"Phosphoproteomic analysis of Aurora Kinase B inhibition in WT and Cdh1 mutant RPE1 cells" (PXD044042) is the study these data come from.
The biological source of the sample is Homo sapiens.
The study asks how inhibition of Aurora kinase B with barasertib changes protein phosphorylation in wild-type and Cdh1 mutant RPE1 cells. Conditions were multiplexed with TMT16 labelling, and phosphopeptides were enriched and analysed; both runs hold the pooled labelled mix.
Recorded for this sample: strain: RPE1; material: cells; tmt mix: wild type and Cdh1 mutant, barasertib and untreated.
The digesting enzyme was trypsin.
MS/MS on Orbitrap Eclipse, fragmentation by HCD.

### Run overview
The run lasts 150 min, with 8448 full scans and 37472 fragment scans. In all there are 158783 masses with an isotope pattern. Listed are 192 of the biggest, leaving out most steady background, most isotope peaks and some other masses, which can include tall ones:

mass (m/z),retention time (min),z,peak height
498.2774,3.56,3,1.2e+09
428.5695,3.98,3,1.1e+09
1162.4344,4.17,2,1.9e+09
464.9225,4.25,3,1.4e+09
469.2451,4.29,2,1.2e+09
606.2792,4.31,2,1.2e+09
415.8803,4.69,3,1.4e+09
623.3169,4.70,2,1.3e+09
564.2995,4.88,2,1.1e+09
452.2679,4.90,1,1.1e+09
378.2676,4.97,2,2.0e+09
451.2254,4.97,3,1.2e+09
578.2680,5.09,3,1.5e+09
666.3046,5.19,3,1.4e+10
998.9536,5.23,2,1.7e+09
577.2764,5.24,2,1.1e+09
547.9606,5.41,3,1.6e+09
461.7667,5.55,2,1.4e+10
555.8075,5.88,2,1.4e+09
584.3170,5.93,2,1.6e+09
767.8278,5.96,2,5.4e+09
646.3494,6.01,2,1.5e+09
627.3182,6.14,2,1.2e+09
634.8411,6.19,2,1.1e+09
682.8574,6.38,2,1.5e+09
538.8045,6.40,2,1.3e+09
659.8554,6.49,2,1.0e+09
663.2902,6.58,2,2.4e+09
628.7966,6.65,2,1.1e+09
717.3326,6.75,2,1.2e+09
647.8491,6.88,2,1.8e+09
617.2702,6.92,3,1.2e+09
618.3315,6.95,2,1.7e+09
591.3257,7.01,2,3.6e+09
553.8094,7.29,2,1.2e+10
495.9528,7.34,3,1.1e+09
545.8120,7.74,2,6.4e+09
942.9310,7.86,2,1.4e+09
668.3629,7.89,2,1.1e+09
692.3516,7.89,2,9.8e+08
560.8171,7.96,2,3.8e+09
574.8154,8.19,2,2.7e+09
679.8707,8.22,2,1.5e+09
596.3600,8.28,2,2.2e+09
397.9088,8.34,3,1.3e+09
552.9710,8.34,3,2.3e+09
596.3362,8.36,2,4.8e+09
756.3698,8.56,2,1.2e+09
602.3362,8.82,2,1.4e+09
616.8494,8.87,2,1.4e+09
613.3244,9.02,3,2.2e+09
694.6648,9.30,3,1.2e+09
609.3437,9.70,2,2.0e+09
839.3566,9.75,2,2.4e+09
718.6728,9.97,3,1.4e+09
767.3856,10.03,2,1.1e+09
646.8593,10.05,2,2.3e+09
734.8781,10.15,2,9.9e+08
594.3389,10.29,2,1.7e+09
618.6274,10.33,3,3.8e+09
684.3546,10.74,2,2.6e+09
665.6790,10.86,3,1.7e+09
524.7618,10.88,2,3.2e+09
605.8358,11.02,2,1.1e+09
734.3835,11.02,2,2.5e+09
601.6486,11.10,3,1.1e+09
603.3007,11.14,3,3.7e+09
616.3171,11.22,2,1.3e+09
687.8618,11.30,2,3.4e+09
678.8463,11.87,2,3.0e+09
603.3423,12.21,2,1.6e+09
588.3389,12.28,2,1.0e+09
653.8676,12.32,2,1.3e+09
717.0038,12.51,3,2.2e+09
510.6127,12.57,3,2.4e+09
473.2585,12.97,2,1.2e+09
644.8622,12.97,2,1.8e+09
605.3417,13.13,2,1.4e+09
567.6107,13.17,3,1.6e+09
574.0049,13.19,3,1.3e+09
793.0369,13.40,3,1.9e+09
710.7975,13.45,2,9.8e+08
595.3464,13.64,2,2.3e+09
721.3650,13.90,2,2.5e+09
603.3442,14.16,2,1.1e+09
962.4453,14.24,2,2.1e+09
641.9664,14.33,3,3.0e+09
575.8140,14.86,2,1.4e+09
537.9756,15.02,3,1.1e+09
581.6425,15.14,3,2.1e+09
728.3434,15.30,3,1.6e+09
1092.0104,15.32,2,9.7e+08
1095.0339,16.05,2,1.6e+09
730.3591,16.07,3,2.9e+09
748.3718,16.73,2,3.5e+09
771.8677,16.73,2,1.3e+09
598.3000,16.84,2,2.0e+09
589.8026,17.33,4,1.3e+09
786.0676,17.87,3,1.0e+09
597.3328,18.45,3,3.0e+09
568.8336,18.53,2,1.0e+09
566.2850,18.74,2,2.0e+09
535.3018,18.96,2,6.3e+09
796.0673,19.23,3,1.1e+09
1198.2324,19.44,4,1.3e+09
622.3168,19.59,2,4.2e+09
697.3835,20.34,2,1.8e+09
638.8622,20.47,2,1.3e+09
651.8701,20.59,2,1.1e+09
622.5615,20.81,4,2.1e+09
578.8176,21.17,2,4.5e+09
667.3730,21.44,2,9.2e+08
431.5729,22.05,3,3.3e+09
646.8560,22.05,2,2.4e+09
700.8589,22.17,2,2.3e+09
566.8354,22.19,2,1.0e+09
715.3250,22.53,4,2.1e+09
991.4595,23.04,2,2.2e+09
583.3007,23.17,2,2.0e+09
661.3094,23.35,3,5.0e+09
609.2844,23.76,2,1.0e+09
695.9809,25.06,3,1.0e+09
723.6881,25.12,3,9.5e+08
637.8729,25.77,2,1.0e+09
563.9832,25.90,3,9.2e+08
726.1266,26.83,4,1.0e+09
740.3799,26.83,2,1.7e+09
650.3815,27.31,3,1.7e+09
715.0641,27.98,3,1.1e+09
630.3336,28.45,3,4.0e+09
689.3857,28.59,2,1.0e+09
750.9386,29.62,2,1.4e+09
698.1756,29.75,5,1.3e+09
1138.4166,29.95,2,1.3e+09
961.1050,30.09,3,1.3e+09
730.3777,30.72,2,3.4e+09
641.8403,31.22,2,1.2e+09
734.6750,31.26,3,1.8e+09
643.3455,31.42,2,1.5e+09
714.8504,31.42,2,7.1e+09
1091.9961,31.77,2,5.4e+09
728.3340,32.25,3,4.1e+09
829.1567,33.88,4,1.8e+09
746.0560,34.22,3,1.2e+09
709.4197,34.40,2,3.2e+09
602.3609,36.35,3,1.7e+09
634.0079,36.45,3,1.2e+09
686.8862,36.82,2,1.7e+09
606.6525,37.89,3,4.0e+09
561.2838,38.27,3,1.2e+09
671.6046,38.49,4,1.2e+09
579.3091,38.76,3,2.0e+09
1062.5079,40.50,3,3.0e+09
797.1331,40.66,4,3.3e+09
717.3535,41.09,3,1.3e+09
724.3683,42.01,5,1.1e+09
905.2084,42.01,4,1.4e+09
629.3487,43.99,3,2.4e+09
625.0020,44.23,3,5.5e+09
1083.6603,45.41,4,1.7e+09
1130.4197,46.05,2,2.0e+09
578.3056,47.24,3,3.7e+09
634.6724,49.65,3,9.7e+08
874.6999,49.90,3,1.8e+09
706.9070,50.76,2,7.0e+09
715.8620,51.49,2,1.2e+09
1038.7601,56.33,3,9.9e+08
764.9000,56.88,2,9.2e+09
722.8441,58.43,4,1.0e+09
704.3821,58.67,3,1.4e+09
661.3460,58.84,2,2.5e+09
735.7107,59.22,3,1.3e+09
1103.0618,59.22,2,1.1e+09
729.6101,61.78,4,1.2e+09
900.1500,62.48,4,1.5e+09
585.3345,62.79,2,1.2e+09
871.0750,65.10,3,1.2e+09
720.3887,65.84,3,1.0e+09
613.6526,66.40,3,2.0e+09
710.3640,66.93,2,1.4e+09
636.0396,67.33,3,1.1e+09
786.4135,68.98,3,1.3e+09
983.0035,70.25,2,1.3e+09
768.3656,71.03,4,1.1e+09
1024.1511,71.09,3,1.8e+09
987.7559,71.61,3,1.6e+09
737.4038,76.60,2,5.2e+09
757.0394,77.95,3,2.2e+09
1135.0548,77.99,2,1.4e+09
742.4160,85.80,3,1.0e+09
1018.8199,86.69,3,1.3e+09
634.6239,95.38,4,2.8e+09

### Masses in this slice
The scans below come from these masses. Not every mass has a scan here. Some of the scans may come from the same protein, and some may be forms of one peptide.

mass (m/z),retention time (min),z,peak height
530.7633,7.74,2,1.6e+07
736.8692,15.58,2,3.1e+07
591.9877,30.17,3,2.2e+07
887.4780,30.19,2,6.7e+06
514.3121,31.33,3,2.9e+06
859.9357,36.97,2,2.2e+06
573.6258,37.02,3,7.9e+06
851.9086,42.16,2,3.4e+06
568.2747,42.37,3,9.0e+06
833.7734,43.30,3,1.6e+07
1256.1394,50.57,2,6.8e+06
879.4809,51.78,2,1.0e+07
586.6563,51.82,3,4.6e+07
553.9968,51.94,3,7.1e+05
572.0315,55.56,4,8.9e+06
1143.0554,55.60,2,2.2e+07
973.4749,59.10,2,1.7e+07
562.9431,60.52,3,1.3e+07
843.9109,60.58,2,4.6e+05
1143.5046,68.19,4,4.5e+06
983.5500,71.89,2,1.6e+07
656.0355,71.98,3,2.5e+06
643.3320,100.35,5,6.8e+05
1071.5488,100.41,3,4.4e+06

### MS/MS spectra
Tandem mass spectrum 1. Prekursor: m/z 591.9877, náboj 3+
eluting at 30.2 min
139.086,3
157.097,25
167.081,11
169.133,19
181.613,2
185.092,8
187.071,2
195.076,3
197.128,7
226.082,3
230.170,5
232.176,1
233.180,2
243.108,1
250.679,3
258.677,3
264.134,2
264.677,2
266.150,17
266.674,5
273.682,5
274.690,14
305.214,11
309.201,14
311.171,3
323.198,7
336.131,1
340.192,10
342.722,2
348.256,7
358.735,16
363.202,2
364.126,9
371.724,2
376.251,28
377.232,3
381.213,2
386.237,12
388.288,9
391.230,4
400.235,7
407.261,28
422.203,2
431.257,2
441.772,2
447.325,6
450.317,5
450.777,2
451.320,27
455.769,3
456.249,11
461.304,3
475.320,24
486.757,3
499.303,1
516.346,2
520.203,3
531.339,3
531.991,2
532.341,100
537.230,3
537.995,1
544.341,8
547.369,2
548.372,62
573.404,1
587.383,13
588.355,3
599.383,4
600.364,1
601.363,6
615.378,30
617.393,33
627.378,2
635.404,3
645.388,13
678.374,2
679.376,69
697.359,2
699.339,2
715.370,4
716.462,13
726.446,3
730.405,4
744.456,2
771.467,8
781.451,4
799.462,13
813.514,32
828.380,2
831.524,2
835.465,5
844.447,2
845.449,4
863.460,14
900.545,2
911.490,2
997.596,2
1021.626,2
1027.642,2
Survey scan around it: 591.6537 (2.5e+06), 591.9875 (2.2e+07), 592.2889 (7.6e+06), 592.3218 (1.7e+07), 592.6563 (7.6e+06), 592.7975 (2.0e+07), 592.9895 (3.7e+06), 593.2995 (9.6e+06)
Proposed peptide: [+304.2071]-AVGM[+15.9949]PSPVS[+79.9663]PK[+304.2071]
Confidence: 0.99
Explained peaks:
mz,ion
451.320,y1
548.372,y2
274.690,y2 2+
715.370,y3
911.490,y5
456.249,y5 2+
376.251,b1
475.320,b2
532.341,b3
679.376,b4
863.460,b6
617.393,y3-H3PO4
697.359,y3-H2O
309.201,y3-H3PO4 2+
716.462,y4-H3PO4
358.735,y4-H3PO4 2+
813.514,y5-H3PO4
407.261,y5-H3PO4 2+
900.545,y6-H3PO4
450.777,y6-H3PO4 2+
997.596,y7-H3PO4
499.303,y7-H3PO4 2+
615.378,b4-CH4SO
799.462,b6-CH4SO
845.449,b6-H2O
348.256,a1
447.325,a2
835.465,a6
157.097,internal VG
167.081,internal PS-H2O
169.133,internal PV-CO
185.092,internal PS
197.128,internal PV
364.126,internal PVS[+79.9663]
381.213,internal PSPV
305.214,whole tag

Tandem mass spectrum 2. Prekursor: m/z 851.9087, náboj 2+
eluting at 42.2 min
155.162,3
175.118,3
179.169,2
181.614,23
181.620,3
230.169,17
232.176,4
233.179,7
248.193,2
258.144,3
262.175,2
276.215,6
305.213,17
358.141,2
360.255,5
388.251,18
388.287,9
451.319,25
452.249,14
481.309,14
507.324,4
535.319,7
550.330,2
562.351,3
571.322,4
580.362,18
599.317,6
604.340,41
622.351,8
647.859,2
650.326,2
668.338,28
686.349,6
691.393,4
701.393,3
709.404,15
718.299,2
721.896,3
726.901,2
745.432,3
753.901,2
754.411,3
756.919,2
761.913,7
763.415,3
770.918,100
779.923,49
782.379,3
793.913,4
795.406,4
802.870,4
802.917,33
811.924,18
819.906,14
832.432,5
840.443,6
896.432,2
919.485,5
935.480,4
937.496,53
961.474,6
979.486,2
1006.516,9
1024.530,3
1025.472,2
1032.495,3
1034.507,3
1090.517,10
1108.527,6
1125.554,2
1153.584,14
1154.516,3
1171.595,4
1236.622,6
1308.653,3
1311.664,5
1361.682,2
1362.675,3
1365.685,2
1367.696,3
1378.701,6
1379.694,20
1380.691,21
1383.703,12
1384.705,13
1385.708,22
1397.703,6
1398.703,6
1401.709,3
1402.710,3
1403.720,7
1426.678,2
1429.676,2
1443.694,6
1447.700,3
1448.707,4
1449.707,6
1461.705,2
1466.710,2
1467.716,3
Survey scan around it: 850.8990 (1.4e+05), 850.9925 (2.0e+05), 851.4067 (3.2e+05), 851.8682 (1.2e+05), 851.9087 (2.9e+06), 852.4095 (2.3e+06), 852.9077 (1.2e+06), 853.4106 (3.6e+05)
Proposed peptide: [+304.2071]-M[+15.9949]FS[+79.9663]PMEEK[+304.2071]
Confidence: 0.99
Explained peaks:
mz,ion
451.319,y1
580.362,y2
709.404,y3
840.443,y4
937.496,y5
452.249,b1
599.317,b2
562.351,y2-H2O
691.393,y3-H2O
919.485,y5-H2O
1006.516,y6-H3PO4
1153.584,y7-H3PO4
535.319,b2-CH4SO
668.338,b3-H3PO4
896.432,b5-H3PO4
1025.472,b6-H3PO4
1154.516,b7-H3PO4
571.322,a2
802.917,parent-H3PO4 2+
819.906,parent-CH4SO 2+
358.141,internal PME
305.213,whole tag

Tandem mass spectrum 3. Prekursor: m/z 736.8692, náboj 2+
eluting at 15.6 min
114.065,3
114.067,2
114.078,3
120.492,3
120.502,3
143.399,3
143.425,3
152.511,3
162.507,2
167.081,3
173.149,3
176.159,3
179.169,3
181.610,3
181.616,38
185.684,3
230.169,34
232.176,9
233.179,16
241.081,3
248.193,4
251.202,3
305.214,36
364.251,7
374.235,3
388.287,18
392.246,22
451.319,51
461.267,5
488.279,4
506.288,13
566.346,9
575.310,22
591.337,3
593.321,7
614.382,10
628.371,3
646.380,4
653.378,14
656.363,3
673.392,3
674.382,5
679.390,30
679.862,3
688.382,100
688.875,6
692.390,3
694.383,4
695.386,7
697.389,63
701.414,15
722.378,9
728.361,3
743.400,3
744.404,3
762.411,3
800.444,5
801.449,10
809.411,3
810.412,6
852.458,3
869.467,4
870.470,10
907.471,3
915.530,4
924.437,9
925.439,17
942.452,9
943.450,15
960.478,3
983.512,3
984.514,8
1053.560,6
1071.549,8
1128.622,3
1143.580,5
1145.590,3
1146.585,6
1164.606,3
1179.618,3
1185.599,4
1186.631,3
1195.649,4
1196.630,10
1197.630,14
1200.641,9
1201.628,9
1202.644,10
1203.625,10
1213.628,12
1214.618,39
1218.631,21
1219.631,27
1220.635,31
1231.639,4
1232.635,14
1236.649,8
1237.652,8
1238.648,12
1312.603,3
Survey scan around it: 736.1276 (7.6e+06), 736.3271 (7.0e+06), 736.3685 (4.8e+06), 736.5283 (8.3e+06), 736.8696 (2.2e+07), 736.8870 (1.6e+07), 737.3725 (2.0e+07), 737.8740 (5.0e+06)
Proposed peptide: [+304.2071]-SNS[+79.9663]FSDK[+304.2071]
Confidence: 0.99
Explained peaks:
mz,ion
451.319,y1
566.346,y2
653.378,y3
800.444,y4
392.246,b1
506.288,b2
869.467,y5-H3PO4
983.512,y6-H3PO4
488.279,b2-H2O
575.310,b3-H3PO4
722.378,b4-H3PO4
809.411,b5-H3PO4
924.437,b6-H3PO4
364.251,a1
305.214,whole tag

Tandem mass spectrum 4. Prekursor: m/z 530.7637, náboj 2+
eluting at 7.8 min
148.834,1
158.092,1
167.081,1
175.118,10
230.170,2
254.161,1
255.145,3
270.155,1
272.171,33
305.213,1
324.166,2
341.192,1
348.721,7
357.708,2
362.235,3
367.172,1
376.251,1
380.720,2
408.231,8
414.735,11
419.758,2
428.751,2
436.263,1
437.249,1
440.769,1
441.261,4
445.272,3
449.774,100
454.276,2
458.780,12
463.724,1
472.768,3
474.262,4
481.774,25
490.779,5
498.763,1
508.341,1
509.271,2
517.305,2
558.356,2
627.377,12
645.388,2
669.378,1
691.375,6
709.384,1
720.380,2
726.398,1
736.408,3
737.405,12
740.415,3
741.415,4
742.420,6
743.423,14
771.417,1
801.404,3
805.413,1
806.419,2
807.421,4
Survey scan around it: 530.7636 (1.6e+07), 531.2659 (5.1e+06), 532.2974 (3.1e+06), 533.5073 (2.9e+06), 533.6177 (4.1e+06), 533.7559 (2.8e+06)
Proposed peptide: unknown

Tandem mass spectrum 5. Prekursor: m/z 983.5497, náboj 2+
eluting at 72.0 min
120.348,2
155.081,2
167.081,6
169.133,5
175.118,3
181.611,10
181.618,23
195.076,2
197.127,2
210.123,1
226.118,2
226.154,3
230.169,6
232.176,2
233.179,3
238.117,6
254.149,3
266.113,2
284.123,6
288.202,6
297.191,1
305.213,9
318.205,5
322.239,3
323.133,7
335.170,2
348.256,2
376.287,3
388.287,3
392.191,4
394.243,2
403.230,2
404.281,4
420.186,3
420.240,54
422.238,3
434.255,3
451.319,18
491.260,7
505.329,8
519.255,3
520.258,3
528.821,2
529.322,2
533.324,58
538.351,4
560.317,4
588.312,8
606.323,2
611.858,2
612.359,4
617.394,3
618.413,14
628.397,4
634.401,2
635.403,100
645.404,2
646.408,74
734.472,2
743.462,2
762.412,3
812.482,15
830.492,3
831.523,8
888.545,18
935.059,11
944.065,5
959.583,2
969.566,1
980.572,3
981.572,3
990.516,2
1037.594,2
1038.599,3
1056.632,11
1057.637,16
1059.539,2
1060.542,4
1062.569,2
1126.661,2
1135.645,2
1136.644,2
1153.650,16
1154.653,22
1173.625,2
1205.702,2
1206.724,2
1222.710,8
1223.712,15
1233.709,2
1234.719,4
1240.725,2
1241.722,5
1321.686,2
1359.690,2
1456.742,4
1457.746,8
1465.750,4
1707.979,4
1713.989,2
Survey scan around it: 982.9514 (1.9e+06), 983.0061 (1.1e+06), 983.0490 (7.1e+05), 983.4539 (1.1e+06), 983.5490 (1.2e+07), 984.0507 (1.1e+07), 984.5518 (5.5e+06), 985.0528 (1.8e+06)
Proposed peptide: [+304.2071]-DLLPS[+79.9663]PAGPVPSK[+304.2071]
Confidence: 0.99
Explained peaks:
mz,ion
451.319,y1
538.351,y2
635.403,y3
734.472,y4
831.523,y5
888.545,y6
959.583,y7
1056.632,y8
528.821,y8 2+
420.240,b1
533.324,b2
646.408,b3
743.462,b4
617.394,y3-H2O
1222.710,y10-H3PO4
611.858,y10-H3PO4 2+
628.397,b3-H2O
812.482,b5-H3PO4
980.572,b7-H3PO4
1060.542,b7-H2O
1037.594,b8-H3PO4
1233.709,b10-H3PO4
505.329,a2
618.413,a3
155.081,internal GP
169.133,internal PV-CO
197.127,internal PV
226.118,internal PAG
254.149,internal GPV
422.238,internal PAGPV
305.213,whole tag
1038.599,b8-H3PO4 13C

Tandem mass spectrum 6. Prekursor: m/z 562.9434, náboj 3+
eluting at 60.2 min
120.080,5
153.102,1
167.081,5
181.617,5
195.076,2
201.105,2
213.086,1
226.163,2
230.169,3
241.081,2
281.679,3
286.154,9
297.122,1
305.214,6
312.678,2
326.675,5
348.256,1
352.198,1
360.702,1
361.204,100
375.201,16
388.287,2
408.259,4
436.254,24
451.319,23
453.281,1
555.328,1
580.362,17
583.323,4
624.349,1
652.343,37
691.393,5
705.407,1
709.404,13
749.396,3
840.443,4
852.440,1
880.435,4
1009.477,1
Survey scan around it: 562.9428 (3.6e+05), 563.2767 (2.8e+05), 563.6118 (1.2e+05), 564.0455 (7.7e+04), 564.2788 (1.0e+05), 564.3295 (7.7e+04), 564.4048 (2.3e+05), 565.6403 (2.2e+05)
Compared with scan 2, the neutral mass is about 15.99 Da lighter. Shared peaks include that scan's y1, y2, y3 and y4. Moved by the same mass: that scan's b1 to 436.254, b2 to 583.323.
Proposed peptide: [+304.2071]-MFS[+79.9663]PMEEK[+304.2071]
Confidence: 0.99
Explained peaks:
mz,ion
451.319,y1
226.163,y1 2+
580.362,y2
709.404,y3
840.443,y4
436.254,b1
583.323,b2
281.679,y2-H2O 2+
691.393,y3-H2O
652.343,b3-H3PO4
749.396,b4-H3PO4
880.435,b5-H3PO4
1009.477,b6-H3PO4
408.259,a1
555.328,a2
120.080,F immonium
305.214,whole tag

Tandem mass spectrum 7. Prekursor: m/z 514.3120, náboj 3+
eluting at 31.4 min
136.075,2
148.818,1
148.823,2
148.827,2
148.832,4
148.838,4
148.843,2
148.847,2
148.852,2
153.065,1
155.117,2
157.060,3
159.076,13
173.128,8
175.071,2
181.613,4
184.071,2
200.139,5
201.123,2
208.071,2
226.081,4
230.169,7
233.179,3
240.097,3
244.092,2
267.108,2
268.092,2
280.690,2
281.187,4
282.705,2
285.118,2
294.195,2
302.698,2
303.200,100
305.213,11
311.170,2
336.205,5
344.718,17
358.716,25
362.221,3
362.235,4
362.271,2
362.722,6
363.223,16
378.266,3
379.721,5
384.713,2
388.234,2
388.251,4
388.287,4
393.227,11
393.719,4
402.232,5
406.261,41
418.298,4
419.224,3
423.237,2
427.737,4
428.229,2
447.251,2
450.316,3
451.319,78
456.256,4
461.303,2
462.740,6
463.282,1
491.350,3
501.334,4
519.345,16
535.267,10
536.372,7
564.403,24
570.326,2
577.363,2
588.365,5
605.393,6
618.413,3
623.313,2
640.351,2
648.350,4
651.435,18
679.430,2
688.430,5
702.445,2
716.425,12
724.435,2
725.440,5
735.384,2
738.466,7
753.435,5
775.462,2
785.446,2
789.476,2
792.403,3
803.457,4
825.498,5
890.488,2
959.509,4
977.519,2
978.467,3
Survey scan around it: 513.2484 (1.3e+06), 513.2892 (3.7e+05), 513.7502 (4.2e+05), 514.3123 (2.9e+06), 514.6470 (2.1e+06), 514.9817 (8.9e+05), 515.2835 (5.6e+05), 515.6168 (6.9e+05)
Proposed peptide: [+304.2071]-TIS[-18.0106]QSSSLK[+304.2071]
Confidence: 0.90
Explained peaks:
mz,ion
451.319,y1
564.403,y2
282.705,y2 2+
651.435,y3
738.466,y4
825.498,y5
406.261,b1
519.345,b2
588.365,b3
716.425,b4
803.457,b5
890.488,b6
977.519,b7
501.334,b2-H2O
785.446,b5-H2O
959.509,b7-H2O
378.266,a1
491.350,a2
688.430,a4
775.462,a5
267.108,internal S[-18.0106]QS-H2O
285.118,internal S[-18.0106]QS
311.170,internal IS[-18.0106]Q
305.213,whole tag

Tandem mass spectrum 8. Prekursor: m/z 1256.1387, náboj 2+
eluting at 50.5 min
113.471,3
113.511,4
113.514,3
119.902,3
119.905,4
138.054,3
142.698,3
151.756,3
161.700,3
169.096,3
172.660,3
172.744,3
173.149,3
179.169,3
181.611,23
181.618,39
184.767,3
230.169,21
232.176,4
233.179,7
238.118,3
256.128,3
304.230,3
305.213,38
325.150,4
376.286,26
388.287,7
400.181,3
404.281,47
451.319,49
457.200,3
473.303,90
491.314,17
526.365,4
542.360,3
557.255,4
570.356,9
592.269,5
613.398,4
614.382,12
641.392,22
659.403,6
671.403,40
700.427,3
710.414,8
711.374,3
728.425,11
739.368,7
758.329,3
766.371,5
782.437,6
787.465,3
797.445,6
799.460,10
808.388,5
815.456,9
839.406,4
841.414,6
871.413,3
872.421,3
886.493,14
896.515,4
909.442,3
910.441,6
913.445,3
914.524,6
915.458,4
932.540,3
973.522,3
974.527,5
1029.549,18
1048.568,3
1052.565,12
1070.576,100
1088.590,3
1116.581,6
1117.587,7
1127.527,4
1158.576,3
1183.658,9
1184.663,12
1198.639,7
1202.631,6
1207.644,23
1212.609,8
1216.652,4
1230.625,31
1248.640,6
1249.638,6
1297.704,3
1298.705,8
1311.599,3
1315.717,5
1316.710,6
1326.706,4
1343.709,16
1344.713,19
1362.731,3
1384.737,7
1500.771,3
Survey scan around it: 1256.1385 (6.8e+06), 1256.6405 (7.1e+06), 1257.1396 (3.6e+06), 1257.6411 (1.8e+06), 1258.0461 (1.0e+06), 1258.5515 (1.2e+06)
Proposed peptide: [+304.2071]-VS[+79.9663]PASSVDSNIPSSQGYK[+304.2071]
Confidence: 0.95
Explained peaks:
mz,ion
451.319,y1
614.382,y2
671.403,y3
799.460,y4
886.493,y5
973.522,y6
1070.576,y7
1183.658,y8
1297.704,y9
1384.737,y10
404.281,b1
739.368,b4
1127.527,b8
782.437,y4-NH3
1052.565,y7-H2O
473.303,b2-H3PO4
570.356,b3-H3PO4
641.392,b4-H3PO4
728.425,b5-H3PO4
808.388,b5-H2O
815.456,b6-H3PO4
914.524,b7-H3PO4
1029.549,b8-H3PO4
1116.581,b9-H3PO4
1230.625,b10-H3PO4
1343.709,b11-H3PO4
376.286,a1
711.374,a4
169.096,internal PA
238.118,internal PAS-H2O
256.128,internal PAS
400.181,internal PSSQ
457.200,internal PSSQG
557.255,internal PASSVD
305.213,whole tag
1117.587,b9-H3PO4 13C
1184.663,y8 13C
1344.713,b11-H3PO4 13C

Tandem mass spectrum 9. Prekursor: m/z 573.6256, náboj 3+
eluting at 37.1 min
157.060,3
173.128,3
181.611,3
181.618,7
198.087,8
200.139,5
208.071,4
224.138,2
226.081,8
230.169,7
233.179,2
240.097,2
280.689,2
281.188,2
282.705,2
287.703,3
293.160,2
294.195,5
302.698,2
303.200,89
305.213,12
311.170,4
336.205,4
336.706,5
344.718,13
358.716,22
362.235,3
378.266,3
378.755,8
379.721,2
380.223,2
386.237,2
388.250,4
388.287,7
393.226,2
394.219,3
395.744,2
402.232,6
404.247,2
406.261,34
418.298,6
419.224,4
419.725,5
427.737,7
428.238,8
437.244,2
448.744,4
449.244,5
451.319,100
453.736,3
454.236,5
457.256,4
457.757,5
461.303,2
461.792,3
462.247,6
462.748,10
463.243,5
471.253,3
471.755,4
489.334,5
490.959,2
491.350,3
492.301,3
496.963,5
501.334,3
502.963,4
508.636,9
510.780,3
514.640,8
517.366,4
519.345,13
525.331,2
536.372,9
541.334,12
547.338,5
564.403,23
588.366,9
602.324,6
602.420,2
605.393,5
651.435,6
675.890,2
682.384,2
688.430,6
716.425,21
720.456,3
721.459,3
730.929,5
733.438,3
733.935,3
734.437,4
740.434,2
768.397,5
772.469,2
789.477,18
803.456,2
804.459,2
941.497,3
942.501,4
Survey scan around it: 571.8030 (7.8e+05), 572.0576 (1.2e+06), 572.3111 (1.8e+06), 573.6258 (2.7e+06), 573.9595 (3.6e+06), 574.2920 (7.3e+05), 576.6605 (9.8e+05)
Relative to scan 7, this peptide measures about 177.94 Da heavier. Recurring here: that scan's b1, b2, y1, y2, y2 2+ and y3.
Proposed peptide: [+304.2071]-TIS[+79.9663]QSS[+79.9663]SLK[+304.2071]
Confidence: 0.85
Next best: [+304.2071]-TISQS[+79.9663]S[+79.9663]SLK[+304.2071] - 0.10
Explained peaks (top candidate):
mz,ion
451.319,y1
564.403,y2
282.705,y2 2+
651.435,y3
406.261,b1
519.345,b2
720.456,y4-H3PO4
404.247,y5-H3PO4 2+
501.334,b2-H2O
588.366,b3-H3PO4
716.425,b4-H3PO4
803.456,b5-H3PO4
378.266,a1
491.350,a2
305.213,whole tag

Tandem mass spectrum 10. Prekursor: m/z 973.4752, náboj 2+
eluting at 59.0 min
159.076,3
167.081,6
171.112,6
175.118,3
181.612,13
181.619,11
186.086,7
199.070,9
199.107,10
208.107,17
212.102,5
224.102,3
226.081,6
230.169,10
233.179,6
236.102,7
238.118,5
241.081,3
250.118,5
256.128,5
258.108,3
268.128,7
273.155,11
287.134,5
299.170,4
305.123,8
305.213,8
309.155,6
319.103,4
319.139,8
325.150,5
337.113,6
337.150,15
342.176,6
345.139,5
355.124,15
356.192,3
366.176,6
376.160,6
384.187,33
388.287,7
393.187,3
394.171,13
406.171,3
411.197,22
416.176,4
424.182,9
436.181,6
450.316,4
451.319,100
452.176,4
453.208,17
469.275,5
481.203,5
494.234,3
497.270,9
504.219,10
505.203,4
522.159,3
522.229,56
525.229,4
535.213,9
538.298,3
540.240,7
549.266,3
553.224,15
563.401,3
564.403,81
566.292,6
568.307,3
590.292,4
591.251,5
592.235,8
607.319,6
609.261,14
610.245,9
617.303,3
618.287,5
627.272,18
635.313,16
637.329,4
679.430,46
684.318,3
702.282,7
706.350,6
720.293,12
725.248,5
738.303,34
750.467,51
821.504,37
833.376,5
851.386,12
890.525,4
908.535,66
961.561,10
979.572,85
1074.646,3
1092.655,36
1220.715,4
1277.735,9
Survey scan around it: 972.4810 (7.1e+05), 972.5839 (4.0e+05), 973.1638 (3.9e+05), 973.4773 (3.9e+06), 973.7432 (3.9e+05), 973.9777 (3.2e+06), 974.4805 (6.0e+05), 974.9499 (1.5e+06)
Proposed peptide: [+42.0106]-SSSS[+79.9663]PTGQIASAADIK[+304.2071]
Confidence: 0.75
Next best: [+42.0106]-SS[+79.9663]SSPTGQIASAADIK[+304.2071] - 0.10; [+42.0106]-S[+79.9663]SSSPTGQIASAADIK[+304.2071] - 0.05; [+42.0106]-SSS[+79.9663]SPTGQIASAADIK[+304.2071] - 0.05
Explained peaks (top candidate):
mz,ion
451.319,y1
564.403,y2
679.430,y3
750.467,y4
821.504,y5
908.535,y6
979.572,y7
1092.655,y8
1220.715,y9
1277.735,y10
890.525,y6-H2O
961.561,y7-H2O
1074.646,y8-H2O
199.070,b2-H2O
159.076,internal TG
171.112,internal PT-CO
186.086,internal GQ
199.107,internal PT
238.118,internal PTG-H2O
256.128,internal PTG
258.108,internal AAD
287.134,internal TGQ
299.170,internal GQI
345.139,internal SAAD
384.187,internal PTGQ
497.270,internal PTGQI
568.307,internal PTGQIA
305.213,whole tag

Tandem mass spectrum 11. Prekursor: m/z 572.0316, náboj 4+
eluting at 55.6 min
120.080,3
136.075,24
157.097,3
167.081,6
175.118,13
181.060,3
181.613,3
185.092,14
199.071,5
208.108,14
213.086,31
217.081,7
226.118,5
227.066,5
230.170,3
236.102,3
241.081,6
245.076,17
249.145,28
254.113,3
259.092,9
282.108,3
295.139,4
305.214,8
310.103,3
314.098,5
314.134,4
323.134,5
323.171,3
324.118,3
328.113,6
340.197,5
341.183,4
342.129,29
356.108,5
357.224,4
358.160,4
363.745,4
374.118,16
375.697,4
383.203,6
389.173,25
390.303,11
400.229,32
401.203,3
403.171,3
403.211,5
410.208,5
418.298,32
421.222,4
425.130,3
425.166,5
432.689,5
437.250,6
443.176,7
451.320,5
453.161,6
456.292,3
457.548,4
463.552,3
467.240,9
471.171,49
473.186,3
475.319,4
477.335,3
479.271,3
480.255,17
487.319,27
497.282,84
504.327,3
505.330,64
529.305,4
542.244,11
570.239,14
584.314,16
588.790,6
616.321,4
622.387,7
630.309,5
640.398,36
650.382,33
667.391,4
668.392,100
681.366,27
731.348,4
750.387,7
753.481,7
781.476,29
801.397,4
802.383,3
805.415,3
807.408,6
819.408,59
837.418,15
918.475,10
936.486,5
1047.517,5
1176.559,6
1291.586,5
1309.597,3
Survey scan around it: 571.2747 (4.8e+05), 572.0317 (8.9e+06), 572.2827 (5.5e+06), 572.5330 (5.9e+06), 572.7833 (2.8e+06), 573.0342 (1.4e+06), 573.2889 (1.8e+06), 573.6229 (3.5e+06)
Proposed peptide: [+304.2071]-ISYIPDEEVSS[+79.9663]PSPPQR
Confidence: 0.98
Explained peaks:
mz,ion
175.118,y1
400.229,y3
497.282,y4
249.145,y4 2+
584.314,y5
681.366,y6
341.183,y6 2+
418.298,b1
505.330,b2
668.392,b3
781.476,b4
383.203,y3-NH3
479.271,y4-H2O
480.255,y4-NH3
750.387,y7-H3PO4
375.697,y7-H3PO4 2+
837.418,y8-H3PO4
936.486,y9-H3PO4
1309.597,y12-H3PO4
487.319,b2-H2O
650.382,b3-H2O
390.303,a1
477.335,a2
640.398,a3
753.481,a4
157.097,internal PS-CO
167.081,internal PS-H2O
185.092,internal PS
213.086,internal PD
217.081,internal DE-CO
226.118,internal PQ
227.066,internal DE-H2O
241.081,internal EE-H2O
245.076,internal DE
259.092,internal EE
323.171,internal PPQ
324.118,internal PDE-H2O
342.129,internal PDE
356.108,internal DEE-H2O
358.160,internal EEV
374.118,internal DEE
471.171,internal PDEE
473.186,internal DEEV
570.239,internal PDEEV
136.075,Y immonium
305.214,whole tag

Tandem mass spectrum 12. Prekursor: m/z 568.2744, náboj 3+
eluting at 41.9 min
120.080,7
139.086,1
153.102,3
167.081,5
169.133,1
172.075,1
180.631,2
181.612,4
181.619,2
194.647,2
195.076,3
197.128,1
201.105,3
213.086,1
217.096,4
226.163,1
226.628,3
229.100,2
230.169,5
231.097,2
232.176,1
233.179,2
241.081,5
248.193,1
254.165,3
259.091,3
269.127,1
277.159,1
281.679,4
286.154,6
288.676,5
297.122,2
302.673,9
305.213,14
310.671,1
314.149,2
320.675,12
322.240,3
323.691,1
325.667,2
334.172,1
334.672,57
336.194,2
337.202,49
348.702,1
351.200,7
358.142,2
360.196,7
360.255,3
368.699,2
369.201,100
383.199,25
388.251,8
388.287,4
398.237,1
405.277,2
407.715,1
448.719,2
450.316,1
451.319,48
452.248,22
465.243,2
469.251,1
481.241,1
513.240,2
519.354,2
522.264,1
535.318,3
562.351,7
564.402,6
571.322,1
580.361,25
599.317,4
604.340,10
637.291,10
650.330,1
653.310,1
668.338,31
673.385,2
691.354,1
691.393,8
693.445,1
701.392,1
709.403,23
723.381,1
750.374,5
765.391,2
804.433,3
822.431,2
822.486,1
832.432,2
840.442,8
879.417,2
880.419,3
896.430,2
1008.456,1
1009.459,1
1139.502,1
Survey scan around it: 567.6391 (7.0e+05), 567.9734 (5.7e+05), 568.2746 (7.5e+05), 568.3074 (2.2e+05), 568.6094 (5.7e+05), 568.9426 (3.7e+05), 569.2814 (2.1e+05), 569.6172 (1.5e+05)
Same neutral mass as scan 2, in a different charge state and at about the same time. The peaks in common include scan 2's b1, b2, y1, y2, y3 and y4.
Proposed peptide: [+304.2071]-M[+15.9949]FS[+79.9663]PMEEK[+304.2071]
Confidence: 0.99
Explained peaks:
mz,ion
451.319,y1
226.163,y1 2+
580.361,y2
709.403,y3
840.442,y4
469.251,y5 2+
452.248,b1
599.317,b2
562.351,y2-H2O
281.679,y2-H2O 2+
691.393,y3-H2O
822.431,y4-H2O
535.318,b2-CH4SO
668.338,b3-H3PO4
765.391,b4-H3PO4
896.430,b5-H3PO4
571.322,a2
358.142,internal PME
120.080,F immonium
305.213,whole tag
Another precursor seems to contribute: [+304.2071]-C[+57.0215]GDLEEELK[+304.2071], 3+, precursor 567.64. Ions: b2 522.264, y2 564.402, b3 637.291, y3 693.445, b4 750.374, y4 822.486, b5 879.417, b6 1008.456

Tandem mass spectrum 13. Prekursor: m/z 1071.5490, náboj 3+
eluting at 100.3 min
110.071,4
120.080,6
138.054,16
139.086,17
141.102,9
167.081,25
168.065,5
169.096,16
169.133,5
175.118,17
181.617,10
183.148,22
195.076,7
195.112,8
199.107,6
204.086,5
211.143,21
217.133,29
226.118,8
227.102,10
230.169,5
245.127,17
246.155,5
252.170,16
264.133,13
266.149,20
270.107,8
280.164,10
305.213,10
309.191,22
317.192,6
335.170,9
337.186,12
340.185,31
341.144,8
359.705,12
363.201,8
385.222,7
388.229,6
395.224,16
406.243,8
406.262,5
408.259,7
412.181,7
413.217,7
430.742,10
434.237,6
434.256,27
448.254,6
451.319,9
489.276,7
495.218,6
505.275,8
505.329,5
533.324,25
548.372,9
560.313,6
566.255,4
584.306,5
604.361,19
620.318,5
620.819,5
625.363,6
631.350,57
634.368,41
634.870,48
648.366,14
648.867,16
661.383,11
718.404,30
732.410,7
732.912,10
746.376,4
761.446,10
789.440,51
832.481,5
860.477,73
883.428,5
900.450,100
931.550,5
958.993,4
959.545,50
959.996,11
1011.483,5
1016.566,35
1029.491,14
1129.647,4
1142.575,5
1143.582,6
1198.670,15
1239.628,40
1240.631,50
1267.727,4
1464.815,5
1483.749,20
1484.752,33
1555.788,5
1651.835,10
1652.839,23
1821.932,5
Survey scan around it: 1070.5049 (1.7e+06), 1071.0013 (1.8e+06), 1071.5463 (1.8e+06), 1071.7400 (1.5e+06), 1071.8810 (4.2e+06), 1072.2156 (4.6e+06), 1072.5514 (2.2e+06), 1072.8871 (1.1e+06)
Proposed peptide: [+304.2071]-EVAGGAAVGLS[+79.9663]PPAPAPFPLEPGDAATAAAR
Confidence: 0.99
Explained peaks:
mz,ion
175.118,y1
246.155,y2
317.192,y3
388.229,y4
489.276,y5
560.313,y6
631.350,y7
746.376,y8
900.450,y10
1029.491,y11
1142.575,y12
1239.628,y13
620.318,y13 2+
1483.749,y15
1651.835,y17
958.993,y20 2+
434.256,b1
533.324,b2
604.361,b3
661.383,b4
718.404,b5
789.440,b6
860.477,b7
959.545,b8
1016.566,b9
1129.647,b10
883.428,y10-NH3
1011.483,y11-H2O
1198.670,b11-H3PO4
406.262,a1
505.329,a2
761.446,a6
832.481,a7
931.550,a8
141.102,internal PA-CO
169.096,internal PA
183.148,internal PL-CO
195.112,internal PP
199.107,internal EP-CO
211.143,internal PL
217.133,internal PF-CO
227.102,internal EP
245.127,internal PF
266.149,internal PPA
270.107,internal PGD
337.186,internal PAPA
340.185,internal PLE
341.144,internal PGDA
363.201,internal PPAP
412.181,internal PGDAA
413.217,internal PAPF
434.237,internal PPAPA
584.306,internal PFPLE
120.080,F immonium
305.213,whole tag
620.819,y13 2+ 13C
1143.582,y12 13C
1240.631,y13 13C
1484.752,y15 13C

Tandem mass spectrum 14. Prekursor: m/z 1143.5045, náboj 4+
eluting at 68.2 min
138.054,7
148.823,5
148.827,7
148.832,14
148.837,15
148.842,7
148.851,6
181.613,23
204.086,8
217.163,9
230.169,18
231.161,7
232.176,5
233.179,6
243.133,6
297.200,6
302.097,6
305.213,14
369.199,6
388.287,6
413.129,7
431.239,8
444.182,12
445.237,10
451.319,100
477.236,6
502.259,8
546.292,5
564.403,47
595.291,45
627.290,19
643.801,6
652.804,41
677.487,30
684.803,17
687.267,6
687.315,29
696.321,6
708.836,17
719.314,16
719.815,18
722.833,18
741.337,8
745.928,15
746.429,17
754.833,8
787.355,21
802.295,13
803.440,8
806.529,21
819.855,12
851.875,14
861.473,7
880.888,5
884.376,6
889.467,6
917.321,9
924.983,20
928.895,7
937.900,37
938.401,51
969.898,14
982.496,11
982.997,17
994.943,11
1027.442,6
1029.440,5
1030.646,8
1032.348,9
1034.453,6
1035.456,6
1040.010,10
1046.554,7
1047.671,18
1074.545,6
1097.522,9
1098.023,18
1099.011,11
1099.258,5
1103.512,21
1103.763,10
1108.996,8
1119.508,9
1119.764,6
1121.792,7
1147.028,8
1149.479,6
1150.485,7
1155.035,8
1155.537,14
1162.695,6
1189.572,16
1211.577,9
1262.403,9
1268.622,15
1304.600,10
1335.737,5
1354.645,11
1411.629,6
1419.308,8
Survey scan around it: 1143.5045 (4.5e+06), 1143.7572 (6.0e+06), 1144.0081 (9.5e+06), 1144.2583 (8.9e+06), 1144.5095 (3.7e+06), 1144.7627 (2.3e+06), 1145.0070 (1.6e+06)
Proposed peptide: unknown

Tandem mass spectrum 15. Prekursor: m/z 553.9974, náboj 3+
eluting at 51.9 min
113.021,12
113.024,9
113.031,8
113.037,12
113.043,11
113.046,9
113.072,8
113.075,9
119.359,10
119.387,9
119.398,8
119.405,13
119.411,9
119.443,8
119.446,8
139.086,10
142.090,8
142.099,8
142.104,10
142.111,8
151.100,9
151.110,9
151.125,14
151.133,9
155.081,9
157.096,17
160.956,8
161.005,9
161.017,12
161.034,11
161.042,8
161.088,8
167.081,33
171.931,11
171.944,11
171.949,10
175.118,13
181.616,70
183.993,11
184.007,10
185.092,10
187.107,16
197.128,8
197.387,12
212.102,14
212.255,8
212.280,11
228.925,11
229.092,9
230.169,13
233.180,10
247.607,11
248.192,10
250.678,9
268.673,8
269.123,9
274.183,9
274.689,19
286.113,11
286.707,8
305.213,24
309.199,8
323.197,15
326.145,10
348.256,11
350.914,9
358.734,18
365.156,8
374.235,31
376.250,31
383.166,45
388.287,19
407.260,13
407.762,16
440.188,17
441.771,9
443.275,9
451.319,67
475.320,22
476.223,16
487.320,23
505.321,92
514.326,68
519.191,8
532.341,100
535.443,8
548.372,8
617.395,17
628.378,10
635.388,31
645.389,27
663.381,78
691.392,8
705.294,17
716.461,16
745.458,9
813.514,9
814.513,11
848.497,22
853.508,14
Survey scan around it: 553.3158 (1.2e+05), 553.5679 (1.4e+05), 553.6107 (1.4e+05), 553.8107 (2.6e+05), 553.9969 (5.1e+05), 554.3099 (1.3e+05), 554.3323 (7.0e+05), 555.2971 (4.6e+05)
Compared with scan 1, this peptide measures about 113.97 Da lighter. Recurring here: scan 1's b1, b2, b3, y1, y2 and y2 2+.
Proposed peptide: [+304.2071]-AVGMPSPVS[-18.0106]PK[+304.2071]
Confidence: 0.90
Explained peaks:
mz,ion
451.319,y1
548.372,y2
274.689,y2 2+
617.395,y3
309.199,y3 2+
716.461,y4
358.734,y4 2+
813.514,y5
407.260,y5 2+
376.250,b1
475.320,b2
532.341,b3
663.381,b4
441.771,y6-H2O 2+
514.326,b3-H2O
348.256,a1
635.388,a4
305.213,whole tag

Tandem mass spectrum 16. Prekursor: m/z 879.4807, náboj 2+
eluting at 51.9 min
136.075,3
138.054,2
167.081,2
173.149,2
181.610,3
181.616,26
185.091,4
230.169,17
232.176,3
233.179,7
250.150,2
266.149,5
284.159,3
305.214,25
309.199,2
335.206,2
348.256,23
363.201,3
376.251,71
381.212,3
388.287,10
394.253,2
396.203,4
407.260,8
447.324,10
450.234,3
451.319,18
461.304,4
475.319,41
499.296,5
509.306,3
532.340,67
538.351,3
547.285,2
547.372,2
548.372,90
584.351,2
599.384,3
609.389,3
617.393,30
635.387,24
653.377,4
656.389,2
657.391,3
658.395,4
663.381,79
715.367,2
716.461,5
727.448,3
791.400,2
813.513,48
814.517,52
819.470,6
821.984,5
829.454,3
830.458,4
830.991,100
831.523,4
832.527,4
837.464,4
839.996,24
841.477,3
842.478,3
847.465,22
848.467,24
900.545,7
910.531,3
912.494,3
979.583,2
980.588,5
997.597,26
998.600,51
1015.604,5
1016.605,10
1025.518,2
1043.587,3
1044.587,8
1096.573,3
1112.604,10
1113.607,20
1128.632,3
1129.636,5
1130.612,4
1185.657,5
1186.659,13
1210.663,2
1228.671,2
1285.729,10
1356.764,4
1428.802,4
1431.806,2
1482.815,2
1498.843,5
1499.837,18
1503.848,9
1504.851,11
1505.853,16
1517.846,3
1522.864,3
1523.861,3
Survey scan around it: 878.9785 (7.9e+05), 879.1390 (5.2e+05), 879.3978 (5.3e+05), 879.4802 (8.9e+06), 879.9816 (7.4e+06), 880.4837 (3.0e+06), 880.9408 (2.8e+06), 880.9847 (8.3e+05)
Against scan 1, this peptide measures about 15.99 Da lighter. The peaks in common include scan 1's b1, b2, b3, y1, y2 and y3. Shifted by that mass: that scan's b4 to 663.381, b6 to 847.465.
Proposed peptide: [+304.2071]-AVGMPSPVS[+79.9663]PK[+304.2071]
Confidence: 0.99
Explained peaks:
mz,ion
451.319,y1
548.372,y2
715.367,y3
376.251,b1
475.319,b2
532.340,b3
663.381,b4
847.465,b6
1043.587,b8
617.393,y3-H3PO4
716.461,y4-H3PO4
813.513,y5-H3PO4
407.260,y5-H3PO4 2+
900.545,y6-H3PO4
997.597,y7-H3PO4
1128.632,y8-H3PO4
1185.657,y9-H3PO4
829.454,b6-H2O
1112.604,b9-H3PO4
348.256,a1
447.324,a2
635.387,a4
819.470,a6
167.081,internal PS-H2O
185.091,internal PS
266.149,internal SPV-H2O
284.159,internal SPV
381.212,internal PSPV
305.214,whole tag
848.467,b6 13C

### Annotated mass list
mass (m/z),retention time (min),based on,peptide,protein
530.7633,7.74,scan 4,unassigned,-
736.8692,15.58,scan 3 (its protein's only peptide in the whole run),[+304.2071]-SNS[+79.9663]FSDK[+304.2071],DYNC2I1 (rests on one peptide)
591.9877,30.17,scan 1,[+304.2071]-AVGM[+15.9949]PSPVS[+79.9663]PK[+304.2071],AFF4
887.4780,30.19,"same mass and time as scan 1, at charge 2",[+304.2071]-AVGM[+15.9949]PSPVS[+79.9663]PK[+304.2071],AFF4
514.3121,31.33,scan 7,[+304.2071]-TIS[-18.0106]QSSSLK[+304.2071],AFF4
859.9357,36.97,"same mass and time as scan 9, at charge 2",[+304.2071]-TIS[+79.9663]QSS[+79.9663]SLK[+304.2071] (site uncertain),AFF4
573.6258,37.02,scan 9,[+304.2071]-TIS[+79.9663]QSS[+79.9663]SLK[+304.2071] (site uncertain),AFF4
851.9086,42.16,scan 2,[+304.2071]-M[+15.9949]FS[+79.9663]PMEEK[+304.2071],AFF4
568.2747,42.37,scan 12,[+304.2071]-M[+15.9949]FS[+79.9663]PMEEK[+304.2071],AFF4
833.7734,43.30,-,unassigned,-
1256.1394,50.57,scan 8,[+304.2071]-VS[+79.9663]PASSVDSNIPSSQGYK[+304.2071],AFF4
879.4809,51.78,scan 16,[+304.2071]-AVGMPSPVS[+79.9663]PK[+304.2071],AFF4
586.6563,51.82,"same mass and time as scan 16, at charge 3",[+304.2071]-AVGMPSPVS[+79.9663]PK[+304.2071],AFF4
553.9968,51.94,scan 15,[+304.2071]-AVGMPSPVS[-18.0106]PK[+304.2071],AFF4
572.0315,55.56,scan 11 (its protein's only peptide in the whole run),[+304.2071]-ISYIPDEEVSS[+79.9663]PSPPQR,IGF2BP2 (rests on one peptide)
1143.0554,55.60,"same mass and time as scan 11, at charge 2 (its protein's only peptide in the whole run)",[+304.2071]-ISYIPDEEVSS[+79.9663]PSPPQR,IGF2BP2 (rests on one peptide)
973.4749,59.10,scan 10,[+42.0106]-SSSS[+79.9663]PTGQIASAADIK[+304.2071] (site uncertain),SIX4
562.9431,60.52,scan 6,[+304.2071]-MFS[+79.9663]PMEEK[+304.2071],AFF4
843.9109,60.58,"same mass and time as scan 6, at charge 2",[+304.2071]-MFS[+79.9663]PMEEK[+304.2071],AFF4
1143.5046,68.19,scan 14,unassigned,-
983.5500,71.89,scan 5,[+304.2071]-DLLPS[+79.9663]PAGPVPSK[+304.2071],AFF4
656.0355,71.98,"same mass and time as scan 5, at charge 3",[+304.2071]-DLLPS[+79.9663]PAGPVPSK[+304.2071],AFF4
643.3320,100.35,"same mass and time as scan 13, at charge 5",[+304.2071]-EVAGGAAVGLS[+79.9663]PPAPAPFPLEPGDAATAAAR,SIX4
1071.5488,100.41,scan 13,[+304.2071]-EVAGGAAVGLS[+79.9663]PPAPAPFPLEPGDAATAAAR,SIX4

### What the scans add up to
- Scans 1, 2, 5, 6, 7, 8, 9, 12, 15 and 16: 5 peptides of AF4/FMR2 family member 4 (AFF4, Q9UHB7). These scans cover residues 486-503, 692-699, 810-822, 834-842 and 1050-1060 of its 1163 residues.
- Scans 10 and 13: 2 peptides of Homeobox protein SIX4 (SIX4, Q9UIU6). These scans cover residues 2-17 and 34-64 of its 781 residues.